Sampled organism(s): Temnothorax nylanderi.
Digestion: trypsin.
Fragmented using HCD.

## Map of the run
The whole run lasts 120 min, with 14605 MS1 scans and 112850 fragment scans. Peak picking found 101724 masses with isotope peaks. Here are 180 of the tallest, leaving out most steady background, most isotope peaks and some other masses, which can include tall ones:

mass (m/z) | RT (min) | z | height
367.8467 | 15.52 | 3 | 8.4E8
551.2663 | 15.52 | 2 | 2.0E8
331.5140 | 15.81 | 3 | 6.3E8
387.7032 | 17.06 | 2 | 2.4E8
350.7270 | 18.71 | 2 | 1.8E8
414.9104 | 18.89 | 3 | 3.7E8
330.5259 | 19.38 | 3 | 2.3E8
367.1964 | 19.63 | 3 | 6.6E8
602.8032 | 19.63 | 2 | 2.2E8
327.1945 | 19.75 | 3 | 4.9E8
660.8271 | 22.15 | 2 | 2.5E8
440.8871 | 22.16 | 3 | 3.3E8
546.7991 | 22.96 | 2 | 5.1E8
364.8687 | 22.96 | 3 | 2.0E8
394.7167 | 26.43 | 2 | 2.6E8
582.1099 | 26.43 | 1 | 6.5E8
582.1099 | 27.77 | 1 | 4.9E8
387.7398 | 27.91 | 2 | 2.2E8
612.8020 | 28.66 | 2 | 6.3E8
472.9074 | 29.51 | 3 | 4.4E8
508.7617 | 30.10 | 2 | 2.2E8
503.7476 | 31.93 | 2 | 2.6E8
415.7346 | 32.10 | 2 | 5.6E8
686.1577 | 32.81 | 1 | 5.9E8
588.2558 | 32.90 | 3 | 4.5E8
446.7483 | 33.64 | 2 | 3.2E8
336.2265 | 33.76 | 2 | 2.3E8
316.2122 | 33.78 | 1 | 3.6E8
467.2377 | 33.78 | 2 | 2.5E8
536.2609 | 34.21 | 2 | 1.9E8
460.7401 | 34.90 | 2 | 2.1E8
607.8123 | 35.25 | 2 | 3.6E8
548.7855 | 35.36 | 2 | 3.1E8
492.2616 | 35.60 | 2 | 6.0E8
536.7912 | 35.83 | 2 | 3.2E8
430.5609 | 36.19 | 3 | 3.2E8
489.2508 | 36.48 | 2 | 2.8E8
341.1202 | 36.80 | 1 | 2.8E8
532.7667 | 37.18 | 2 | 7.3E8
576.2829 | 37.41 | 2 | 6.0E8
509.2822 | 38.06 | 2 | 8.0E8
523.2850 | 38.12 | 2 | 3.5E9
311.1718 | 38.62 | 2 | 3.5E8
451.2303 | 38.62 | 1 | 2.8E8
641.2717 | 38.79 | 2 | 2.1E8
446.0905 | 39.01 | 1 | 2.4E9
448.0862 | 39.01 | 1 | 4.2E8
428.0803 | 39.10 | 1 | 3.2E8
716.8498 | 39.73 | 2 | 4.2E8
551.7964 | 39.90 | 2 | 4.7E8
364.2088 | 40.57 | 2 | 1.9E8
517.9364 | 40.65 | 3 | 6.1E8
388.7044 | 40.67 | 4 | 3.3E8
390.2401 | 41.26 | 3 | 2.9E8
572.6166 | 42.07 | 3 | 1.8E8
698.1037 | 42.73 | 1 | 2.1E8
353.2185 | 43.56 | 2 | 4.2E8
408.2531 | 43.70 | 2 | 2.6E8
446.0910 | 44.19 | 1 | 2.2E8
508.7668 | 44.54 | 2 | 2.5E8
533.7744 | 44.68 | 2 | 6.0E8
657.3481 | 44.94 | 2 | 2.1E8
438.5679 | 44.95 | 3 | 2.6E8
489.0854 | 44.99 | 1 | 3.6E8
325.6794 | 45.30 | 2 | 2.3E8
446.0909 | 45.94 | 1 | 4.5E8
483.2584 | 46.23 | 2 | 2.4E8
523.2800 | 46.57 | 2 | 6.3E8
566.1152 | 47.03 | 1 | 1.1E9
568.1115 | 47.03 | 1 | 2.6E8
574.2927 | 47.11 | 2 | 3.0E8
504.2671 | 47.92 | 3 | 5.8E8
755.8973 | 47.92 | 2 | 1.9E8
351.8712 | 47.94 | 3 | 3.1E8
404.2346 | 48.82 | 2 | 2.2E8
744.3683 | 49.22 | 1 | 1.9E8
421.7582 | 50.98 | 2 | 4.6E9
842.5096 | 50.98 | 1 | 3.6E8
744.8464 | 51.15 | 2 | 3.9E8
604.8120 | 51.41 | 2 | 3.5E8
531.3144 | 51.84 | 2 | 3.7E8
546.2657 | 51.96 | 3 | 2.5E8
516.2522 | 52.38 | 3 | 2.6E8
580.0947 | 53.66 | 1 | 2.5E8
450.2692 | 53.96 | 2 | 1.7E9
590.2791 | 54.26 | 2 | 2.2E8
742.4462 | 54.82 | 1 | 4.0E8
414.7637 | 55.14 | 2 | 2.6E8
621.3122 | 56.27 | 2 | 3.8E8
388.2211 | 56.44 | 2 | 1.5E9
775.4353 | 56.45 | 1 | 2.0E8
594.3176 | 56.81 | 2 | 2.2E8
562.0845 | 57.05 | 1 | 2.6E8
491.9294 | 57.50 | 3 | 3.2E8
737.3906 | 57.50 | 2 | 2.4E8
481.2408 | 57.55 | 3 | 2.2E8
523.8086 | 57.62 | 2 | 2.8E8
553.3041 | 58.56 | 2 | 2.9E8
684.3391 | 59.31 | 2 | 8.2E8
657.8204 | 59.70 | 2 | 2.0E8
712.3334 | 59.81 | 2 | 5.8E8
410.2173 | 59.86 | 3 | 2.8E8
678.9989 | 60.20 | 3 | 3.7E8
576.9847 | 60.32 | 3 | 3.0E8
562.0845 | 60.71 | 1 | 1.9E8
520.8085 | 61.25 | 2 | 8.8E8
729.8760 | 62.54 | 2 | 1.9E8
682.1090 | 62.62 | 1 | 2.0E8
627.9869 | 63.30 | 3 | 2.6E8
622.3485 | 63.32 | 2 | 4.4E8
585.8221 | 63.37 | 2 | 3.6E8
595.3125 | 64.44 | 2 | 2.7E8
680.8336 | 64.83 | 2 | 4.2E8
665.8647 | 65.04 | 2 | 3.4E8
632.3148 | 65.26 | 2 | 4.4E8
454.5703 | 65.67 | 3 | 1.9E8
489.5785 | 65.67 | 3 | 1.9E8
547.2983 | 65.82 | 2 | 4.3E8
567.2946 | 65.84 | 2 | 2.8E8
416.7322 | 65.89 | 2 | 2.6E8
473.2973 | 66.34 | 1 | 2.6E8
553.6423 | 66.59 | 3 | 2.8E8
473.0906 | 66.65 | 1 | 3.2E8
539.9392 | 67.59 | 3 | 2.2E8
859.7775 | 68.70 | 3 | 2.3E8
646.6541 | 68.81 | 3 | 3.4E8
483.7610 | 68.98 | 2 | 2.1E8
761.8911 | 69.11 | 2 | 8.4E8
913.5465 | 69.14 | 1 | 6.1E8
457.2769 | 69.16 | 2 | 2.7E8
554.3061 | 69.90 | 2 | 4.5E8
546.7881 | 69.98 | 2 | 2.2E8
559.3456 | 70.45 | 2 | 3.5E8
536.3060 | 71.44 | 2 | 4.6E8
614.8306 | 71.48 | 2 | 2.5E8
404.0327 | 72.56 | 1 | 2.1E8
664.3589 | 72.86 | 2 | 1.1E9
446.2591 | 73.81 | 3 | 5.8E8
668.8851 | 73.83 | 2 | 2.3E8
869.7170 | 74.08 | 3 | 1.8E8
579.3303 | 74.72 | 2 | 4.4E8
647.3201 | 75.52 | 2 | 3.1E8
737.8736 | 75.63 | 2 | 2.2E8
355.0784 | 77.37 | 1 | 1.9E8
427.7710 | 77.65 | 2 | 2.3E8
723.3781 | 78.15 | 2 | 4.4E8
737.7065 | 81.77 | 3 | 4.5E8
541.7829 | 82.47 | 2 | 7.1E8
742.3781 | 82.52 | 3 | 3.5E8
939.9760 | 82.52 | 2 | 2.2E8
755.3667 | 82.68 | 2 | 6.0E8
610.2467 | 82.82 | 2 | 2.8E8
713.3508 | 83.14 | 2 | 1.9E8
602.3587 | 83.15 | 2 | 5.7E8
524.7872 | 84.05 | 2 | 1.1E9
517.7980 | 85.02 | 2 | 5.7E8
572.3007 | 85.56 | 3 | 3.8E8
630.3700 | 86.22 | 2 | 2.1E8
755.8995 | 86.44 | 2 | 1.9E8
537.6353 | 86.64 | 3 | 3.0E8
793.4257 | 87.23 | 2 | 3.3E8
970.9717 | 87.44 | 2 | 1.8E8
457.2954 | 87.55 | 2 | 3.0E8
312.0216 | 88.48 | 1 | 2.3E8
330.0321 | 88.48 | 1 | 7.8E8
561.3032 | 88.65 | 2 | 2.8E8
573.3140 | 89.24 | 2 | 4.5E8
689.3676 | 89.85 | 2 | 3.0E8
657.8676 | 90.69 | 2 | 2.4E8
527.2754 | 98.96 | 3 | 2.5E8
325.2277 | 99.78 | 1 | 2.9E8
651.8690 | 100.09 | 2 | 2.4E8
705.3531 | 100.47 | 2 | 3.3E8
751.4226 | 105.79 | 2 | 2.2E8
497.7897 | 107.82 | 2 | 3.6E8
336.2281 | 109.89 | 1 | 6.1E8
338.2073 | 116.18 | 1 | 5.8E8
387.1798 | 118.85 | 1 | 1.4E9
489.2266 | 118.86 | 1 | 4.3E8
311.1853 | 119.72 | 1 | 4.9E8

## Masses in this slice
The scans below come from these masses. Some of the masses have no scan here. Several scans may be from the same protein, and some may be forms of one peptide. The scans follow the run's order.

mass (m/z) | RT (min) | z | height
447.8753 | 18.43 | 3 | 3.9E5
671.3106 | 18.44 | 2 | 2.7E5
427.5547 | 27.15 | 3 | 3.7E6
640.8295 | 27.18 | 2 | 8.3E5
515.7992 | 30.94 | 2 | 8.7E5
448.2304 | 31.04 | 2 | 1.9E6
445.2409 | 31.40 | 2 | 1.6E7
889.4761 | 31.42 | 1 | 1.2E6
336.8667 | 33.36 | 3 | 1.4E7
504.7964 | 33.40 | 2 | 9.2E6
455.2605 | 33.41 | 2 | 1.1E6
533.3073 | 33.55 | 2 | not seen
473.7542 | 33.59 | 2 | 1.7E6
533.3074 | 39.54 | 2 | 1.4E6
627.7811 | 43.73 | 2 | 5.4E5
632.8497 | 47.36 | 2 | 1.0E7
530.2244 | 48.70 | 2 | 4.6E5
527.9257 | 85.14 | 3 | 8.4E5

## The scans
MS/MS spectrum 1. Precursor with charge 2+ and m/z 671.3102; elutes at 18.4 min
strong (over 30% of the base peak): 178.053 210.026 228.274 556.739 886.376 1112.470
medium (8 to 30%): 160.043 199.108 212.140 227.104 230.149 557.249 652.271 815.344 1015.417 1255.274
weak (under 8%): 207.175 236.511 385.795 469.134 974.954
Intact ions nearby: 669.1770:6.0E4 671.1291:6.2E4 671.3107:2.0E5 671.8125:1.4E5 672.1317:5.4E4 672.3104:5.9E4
Plausible peptides:
  TKPEAYC[+57.0215]STER - 99%
Explained peaks: 199.108 (internal-PE-28), 212.140 (b2-18), 227.104 (internal-PE), 230.149 (b2), 556.739 (y9^2), 652.271 (y5), 815.344 (y6), 886.376 (y7), 1015.417 (y8), 1112.470 (y9)

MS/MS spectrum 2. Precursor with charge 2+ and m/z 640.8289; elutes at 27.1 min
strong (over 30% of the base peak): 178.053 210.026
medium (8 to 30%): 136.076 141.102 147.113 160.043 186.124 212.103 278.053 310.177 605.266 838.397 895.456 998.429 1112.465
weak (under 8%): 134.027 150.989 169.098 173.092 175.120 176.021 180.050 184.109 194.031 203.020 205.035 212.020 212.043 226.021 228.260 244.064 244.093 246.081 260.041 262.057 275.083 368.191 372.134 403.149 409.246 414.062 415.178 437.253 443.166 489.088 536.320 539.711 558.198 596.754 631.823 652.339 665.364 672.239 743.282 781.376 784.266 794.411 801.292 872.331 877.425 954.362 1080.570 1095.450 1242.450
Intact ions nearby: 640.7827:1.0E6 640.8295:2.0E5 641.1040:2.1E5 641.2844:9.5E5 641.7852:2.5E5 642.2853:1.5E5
Plausible peptides:
  EAGKTEEVVYR - 90%
Explained peaks: 136.076 (Y immonium), 173.092 (a2), 175.120 (y1), 368.191 (b4-18), 437.253 (y3), 536.320 (y4), 631.823 (parent-18^2), 665.364 (y5), 794.411 (y6), 895.456 (y7), 1080.570 (y9)

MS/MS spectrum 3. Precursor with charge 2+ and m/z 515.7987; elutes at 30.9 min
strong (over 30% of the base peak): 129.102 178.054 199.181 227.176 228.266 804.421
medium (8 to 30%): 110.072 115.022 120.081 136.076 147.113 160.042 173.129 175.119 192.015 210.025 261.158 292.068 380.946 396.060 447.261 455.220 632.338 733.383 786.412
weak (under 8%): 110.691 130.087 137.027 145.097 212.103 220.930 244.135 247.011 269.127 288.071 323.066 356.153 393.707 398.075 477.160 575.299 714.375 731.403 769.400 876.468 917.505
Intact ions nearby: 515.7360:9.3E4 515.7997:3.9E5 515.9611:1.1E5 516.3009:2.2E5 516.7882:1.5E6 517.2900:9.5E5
Plausible peptides:
  IIATGGASVNK - 99%
Explained peaks: 129.102 (y1-18), 130.087 (y1-17), 147.113 (y1), 199.181 (a2), 227.176 (b2), 261.158 (y2), 393.707 (y9-18^2), 447.261 (y4), 632.338 (y7), 733.383 (y8), 786.412 (y9-18), 804.421 (y9), 917.505 (y10)

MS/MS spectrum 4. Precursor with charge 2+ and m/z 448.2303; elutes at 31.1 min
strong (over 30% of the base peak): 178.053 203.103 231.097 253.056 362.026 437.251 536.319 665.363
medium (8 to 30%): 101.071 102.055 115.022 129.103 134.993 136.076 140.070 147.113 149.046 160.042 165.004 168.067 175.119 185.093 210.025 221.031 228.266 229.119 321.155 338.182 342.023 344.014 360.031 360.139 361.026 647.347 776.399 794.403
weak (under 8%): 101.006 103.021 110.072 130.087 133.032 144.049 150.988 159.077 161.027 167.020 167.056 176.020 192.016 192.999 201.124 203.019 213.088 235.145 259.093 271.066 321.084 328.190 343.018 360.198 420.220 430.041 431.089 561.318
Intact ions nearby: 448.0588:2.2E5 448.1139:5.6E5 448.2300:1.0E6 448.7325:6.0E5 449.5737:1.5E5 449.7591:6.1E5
Against scan 2, the neutral mass is about 385.20 Da lighter. Recurring here: scan 2's y1, y3, y4, y5 and y6.
Plausible peptides:
  TEEVVYR - 99%
Explained peaks: 102.055 (E immonium), 136.076 (Y immonium), 175.119 (y1), 201.124 (internal-EV-28), 203.103 (a2), 213.088 (b2-18), 229.119 (internal-EV), 231.097 (b2), 259.093 (internal-EE), 321.155 (y2-17), 338.182 (y2), 360.139 (b3), 420.220 (y3-17), 437.251 (y3), 536.319 (y4), 647.347 (y5-18), 665.363 (y5), 776.399 (y6-18), 794.403 (y6)

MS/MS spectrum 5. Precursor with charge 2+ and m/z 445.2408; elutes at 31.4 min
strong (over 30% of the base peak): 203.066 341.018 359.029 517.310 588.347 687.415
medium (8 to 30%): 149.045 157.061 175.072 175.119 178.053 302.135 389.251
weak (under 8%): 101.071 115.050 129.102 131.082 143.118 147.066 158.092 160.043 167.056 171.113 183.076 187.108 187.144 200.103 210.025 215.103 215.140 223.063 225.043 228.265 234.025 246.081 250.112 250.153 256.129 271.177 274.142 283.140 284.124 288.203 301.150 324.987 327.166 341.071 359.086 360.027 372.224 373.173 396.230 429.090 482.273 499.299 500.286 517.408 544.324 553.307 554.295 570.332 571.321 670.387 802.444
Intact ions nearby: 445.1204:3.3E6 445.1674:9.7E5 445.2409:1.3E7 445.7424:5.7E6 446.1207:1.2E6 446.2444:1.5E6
Plausible peptides:
  SDVAQTLR - 99%
Explained peaks: 101.071 (Q immonium), 143.118 (internal-VA-28), 158.092 (y1-17), 171.113 (internal-VA), 175.072 (a2), 175.119 (y1), 187.108 (internal-DV-28), 187.144 (internal-TL-28), 200.103 (internal-AQ), 203.066 (b2), 215.103 (internal-DV), 215.140 (internal-TL), 250.153 (y4-18^2), 271.177 (y2-17), 274.142 (a3), 283.140 (internal-AQT-18), 284.124 (b3-18), 288.203 (y2), 301.150 (internal-AQT), 302.135 (b3), 372.224 (y3-17), 373.173 (b4), 389.251 (y3), 499.299 (y4-18), 500.286 (y4-17), 517.310 (y4), 570.332 (y5-18), 571.321 (y5-17), 588.347 (y5), 670.387 (y6-17), 687.415 (y6), 802.444 (y7)

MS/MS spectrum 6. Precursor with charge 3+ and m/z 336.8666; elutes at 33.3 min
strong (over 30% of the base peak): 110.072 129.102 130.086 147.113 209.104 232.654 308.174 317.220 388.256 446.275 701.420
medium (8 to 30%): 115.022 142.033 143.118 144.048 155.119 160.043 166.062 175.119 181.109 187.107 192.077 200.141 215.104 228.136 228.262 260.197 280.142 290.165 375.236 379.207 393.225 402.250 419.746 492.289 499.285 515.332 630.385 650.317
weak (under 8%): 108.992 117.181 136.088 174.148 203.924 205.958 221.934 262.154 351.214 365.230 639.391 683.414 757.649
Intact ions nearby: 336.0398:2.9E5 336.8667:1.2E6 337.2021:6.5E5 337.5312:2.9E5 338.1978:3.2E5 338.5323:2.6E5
Plausible peptides:
  VAHALEAGLK - 99%
Explained peaks: 110.072 (H immonium), 129.102 (y1-18), 130.086 (y1-17), 143.118 (a2), 147.113 (y1), 181.109 (internal-AH-28), 209.104 (internal-AH), 260.197 (y2), 280.142 (internal-AHA), 290.165 (b3-18), 308.174 (b3), 317.220 (y3), 351.214 (y7^2), 379.207 (b4), 388.256 (y4), 393.225 (internal-AHAL), 419.746 (y8^2), 492.289 (b5), 499.285 (y5-18), 630.385 (y6), 683.414 (y7-18), 701.420 (y7)

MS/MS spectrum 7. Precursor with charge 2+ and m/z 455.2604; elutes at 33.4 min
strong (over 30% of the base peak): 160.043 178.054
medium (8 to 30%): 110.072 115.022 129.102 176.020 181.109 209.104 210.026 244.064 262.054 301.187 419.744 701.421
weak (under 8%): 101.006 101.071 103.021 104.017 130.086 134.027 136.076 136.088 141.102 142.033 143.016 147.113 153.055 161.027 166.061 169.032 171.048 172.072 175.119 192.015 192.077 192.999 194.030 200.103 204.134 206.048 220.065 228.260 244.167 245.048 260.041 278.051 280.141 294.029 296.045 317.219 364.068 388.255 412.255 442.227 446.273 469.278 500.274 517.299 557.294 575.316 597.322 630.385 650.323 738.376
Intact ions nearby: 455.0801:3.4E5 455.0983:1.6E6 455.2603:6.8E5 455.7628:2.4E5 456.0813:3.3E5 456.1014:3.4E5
Against scan 6, the neutral mass is about 99.07 Da lighter. Recurring here: that scan's y1, y3, y4, y6, y7 and y8^2. Shifted by that mass: scan 6's b3 to 209.104 (b2 here), b4 to 280.141 (b3 here).
Plausible peptides:
  AHALEAGLK - 99%
Explained peaks: 110.072 (H immonium), 129.102 (y1-18), 130.086 (y1-17), 147.113 (y1), 181.109 (a2), 209.104 (b2), 280.141 (b3), 317.219 (y3), 388.255 (y4), 419.744 (y8^2), 500.274 (y5-17), 517.299 (y5), 630.385 (y6), 650.323 (b7), 701.421 (y7)

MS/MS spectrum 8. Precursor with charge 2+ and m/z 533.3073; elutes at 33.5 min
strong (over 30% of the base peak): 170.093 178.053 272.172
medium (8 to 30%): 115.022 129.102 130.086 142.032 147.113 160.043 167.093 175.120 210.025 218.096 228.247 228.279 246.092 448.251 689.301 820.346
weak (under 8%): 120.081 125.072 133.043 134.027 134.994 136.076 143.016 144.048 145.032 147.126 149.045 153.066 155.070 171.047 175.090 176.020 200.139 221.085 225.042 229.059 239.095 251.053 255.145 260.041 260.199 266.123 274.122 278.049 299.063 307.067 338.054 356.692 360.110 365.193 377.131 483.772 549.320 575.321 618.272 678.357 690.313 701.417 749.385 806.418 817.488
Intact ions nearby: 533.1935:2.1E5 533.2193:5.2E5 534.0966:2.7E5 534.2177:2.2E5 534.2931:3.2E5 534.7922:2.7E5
Plausible peptides: no peptide assigned

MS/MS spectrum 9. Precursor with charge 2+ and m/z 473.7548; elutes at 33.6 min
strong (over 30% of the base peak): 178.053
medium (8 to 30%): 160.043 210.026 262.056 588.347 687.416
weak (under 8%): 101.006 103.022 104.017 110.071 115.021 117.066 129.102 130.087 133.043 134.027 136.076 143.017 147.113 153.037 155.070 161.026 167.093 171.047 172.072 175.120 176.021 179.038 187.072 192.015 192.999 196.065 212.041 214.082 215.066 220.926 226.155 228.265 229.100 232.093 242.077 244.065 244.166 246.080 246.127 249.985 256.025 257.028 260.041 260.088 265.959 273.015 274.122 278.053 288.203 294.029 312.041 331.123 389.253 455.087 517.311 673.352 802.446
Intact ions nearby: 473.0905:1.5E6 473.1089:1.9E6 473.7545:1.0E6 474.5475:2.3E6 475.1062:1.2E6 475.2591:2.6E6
Compared with scan 5, the neutral mass is about 57.03 Da heavier. Shared peaks include scan 5's y1, y2, y3, y4, y5, y6 and y7. Shifted by that mass: scan 5's b2 to 260.088.
Plausible peptides:
  [+57.0215]-SDVAQTLR - 85%
Explained peaks: 117.066 (a1), 175.120 (y1), 232.093 (a2), 242.077 (b2-18), 260.088 (b2), 288.203 (y2), 389.253 (y3), 517.311 (y4), 588.347 (y5), 687.416 (y6), 802.446 (y7)

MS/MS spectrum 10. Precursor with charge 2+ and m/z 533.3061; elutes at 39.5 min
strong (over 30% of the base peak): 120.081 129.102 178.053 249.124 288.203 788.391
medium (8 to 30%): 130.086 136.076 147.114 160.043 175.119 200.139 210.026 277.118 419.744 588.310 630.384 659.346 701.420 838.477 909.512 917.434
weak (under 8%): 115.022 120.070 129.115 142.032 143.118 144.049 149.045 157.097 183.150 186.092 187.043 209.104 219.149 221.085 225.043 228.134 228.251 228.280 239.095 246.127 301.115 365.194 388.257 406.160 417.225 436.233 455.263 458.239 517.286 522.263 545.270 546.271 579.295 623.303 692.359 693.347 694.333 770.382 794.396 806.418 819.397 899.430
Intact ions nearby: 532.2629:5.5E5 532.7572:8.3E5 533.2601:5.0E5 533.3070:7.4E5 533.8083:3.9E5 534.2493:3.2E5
Relative to scan 6, this peptide measures about 57.02 Da heavier. The peaks in common include scan 6's y1, y4, y6, y7 and y8^2. Moved by the same mass: scan 6's b3 to 365.194, b4 to 436.233.
Plausible peptides:
  [+57.0215]-VAHALEAGLK - 80%
Explained peaks: 129.102 (a1), 130.086 (y1-17), 147.114 (y1), 157.097 (b1), 200.139 (a2), 228.134 (b2), 365.194 (b3), 388.257 (y4), 419.744 (y8^2), 436.233 (b4), 455.263 (y9^2), 630.384 (y6), 701.420 (y7), 806.418 (b8), 838.477 (y8), 909.512 (y9)

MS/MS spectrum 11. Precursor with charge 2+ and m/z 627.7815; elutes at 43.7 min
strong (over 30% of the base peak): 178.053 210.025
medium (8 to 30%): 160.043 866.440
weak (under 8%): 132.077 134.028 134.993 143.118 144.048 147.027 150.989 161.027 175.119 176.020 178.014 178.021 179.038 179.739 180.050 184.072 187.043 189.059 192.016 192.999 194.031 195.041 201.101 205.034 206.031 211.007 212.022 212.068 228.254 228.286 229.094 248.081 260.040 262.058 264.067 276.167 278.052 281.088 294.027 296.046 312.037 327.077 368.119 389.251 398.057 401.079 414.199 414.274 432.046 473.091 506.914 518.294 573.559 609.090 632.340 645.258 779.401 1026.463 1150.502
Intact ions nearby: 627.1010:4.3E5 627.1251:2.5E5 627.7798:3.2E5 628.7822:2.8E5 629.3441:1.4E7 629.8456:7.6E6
Plausible peptides:
  NNC[+57.0215]SFNEITR - 99%
Explained peaks: 175.119 (y1), 201.101 (a2), 212.068 (b2-17), 229.094 (b2), 276.167 (y2), 389.251 (y3), 518.294 (y4), 632.340 (y5), 779.401 (y6), 866.440 (y7), 1026.463 (y8)

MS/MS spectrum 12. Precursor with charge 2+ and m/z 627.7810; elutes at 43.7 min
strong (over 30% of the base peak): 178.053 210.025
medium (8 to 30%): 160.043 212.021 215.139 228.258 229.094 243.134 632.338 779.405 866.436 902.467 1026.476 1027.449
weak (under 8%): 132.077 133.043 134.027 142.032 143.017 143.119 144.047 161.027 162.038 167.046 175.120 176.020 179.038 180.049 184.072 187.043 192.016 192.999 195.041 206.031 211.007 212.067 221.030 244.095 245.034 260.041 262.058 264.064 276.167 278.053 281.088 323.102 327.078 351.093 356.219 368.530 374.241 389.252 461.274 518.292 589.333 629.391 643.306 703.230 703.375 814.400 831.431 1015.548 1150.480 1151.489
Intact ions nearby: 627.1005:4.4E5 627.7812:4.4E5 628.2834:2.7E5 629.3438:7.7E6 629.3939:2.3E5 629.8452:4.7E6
The same precursor as scan 11 and at about the same time. The peaks in common include scan 11's y1, y2, y3, y4, y5, y6, y7 and y8.
Plausible peptides:
  NNC[+57.0215]SFNEITR - 99%
Explained peaks: 133.043 (C(cam) immonium), 175.120 (y1), 212.067 (b2-17), 229.094 (b2), 276.167 (y2), 389.252 (y3), 518.292 (y4), 632.338 (y5), 779.405 (y6), 866.436 (y7), 1026.476 (y8)

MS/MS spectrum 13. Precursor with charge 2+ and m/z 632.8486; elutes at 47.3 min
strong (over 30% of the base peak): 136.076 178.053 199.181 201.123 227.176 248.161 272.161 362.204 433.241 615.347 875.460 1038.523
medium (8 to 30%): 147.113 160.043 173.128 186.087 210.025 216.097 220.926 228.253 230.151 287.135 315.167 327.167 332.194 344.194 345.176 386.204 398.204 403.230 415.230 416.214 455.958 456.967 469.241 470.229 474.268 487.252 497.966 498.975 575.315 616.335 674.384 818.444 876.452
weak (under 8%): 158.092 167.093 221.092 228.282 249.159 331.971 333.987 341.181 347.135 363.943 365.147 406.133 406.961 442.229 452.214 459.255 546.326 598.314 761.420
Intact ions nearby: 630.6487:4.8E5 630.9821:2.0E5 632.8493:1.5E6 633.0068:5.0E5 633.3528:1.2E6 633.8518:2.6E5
Plausible peptides:
  IIYGGSVTAANAK - 99%
Explained peaks: 136.076 (Y immonium), 147.113 (y1), 199.181 (a2), 201.123 (y2-17), 227.176 (b2), 272.161 (internal-VTA), 315.167 (y3-17), 332.194 (y3), 345.176 (internal-GSVT), 365.147 (internal-YGGS), 386.204 (y4-17), 403.230 (y4), 474.268 (y5), 575.315 (y6), 674.384 (y7), 761.420 (y8), 818.444 (y9), 875.460 (y10), 1038.523 (y11)

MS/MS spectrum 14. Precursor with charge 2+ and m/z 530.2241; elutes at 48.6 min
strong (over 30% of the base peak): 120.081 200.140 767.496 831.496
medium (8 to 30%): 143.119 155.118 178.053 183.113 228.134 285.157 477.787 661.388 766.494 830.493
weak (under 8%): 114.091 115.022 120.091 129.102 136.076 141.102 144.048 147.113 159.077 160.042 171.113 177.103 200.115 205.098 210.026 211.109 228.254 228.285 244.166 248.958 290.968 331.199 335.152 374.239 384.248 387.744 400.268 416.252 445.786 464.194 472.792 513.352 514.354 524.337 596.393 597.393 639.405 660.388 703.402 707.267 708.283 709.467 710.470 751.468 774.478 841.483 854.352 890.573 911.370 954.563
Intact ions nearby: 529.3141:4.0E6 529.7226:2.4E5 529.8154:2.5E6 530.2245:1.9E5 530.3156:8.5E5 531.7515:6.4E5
Plausible peptides:
  FGFNEEC[+57.0215]R selected as M+1 - 70%
Explained peaks: 120.081 (F immonium), 177.103 (a2), 205.098 (b2), 335.152 (y2), 464.194 (y3), 854.352 (y6), 911.370 (y7)

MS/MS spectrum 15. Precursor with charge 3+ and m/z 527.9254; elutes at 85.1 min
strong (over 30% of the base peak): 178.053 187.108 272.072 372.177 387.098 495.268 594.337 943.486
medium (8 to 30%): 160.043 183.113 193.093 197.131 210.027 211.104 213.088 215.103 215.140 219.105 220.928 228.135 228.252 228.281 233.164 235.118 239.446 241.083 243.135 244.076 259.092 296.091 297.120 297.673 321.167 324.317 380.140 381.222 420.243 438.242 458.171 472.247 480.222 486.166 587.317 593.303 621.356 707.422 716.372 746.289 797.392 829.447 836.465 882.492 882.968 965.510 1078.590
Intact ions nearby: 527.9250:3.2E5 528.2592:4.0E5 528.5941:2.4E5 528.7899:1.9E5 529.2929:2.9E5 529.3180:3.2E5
Plausible peptides:
  EC[+57.0215]DVLEEIVGGPHK - 99%
Explained peaks: 272.072 (b2-18), 297.673 (y6^2), 372.177 (internal-LEE), 381.222 (y3), 387.098 (b3-18), 438.242 (y4), 486.166 (b4-18), 495.268 (y5), 594.337 (y6), 707.422 (y7), 836.465 (y8), 965.510 (y9), 1078.590 (y10)

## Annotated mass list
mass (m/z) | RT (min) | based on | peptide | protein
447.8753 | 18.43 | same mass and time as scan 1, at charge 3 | TKPEAYC[+57.0215]STER | Xylulose kinase (A0A4S2KEL4)
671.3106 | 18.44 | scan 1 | TKPEAYC[+57.0215]STER | Xylulose kinase (A0A4S2KEL4)
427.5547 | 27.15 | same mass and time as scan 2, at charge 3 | EAGKTEEVVYR | Triosephosphate isomerase (A0A6J1PI87)
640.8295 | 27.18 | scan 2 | EAGKTEEVVYR | Triosephosphate isomerase (A0A6J1PI87)
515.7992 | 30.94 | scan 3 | IIATGGASVNK | Xylulose kinase (A0A4S2KEL4)
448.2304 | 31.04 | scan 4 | TEEVVYR | Triosephosphate isomerase (A0A6J1PI87)
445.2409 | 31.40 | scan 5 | SDVAQTLR | Triosephosphate isomerase (A0A6J1PI87)
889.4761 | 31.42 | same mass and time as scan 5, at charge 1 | SDVAQTLR | Triosephosphate isomerase (A0A6J1PI87)
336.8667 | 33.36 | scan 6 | VAHALEAGLK | Triosephosphate isomerase (A0A6J1PI87)
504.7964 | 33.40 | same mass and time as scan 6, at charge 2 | VAHALEAGLK | Triosephosphate isomerase (A0A6J1PI87)
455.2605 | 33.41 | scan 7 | AHALEAGLK | Triosephosphate isomerase (A0A6J1PI87)
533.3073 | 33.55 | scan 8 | no label | -
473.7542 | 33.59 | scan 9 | [+57.0215]-SDVAQTLR | Triosephosphate isomerase (A0A6J1PI87)
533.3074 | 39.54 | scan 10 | [+57.0215]-VAHALEAGLK (uncertain) | Triosephosphate isomerase (A0A6J1PI87), if the peptide is right
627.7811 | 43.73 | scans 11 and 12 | NNC[+57.0215]SFNEITR | Xylulose kinase (A0A4S2KEL4)
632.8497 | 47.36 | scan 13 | IIYGGSVTAANAK | Triosephosphate isomerase (A0A6J1PI87)
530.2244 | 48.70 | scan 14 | FGFNEEC[+57.0215]R selected as M+1 (uncertain) | Xylulose kinase (A0A4S2KEL4), if the peptide is right
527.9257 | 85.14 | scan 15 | EC[+57.0215]DVLEEIVGGPHK | Xylulose kinase (A0A4S2KEL4)

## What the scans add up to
- Scans 1, 3, 11, 12 and 15: 4 peptides of Xylulose kinase (DBV15_11805, A0A4S2KEL4, Temnothorax longispinosus). These scans cover residues 52-65, 89-99, 344-354 and 392-401 of its 444 residues. Scan 14 may belong here too.
- Scans 2, 4, 5, 6, 7, 9 and 13: 6 peptides of Triosephosphate isomerase (LOC112452999, A0A6J1PI87, Temnothorax curvispinosus). These scans cover residues 158-167, 180-190 and 243-263 of its 294 residues. Scan 10 may belong here too.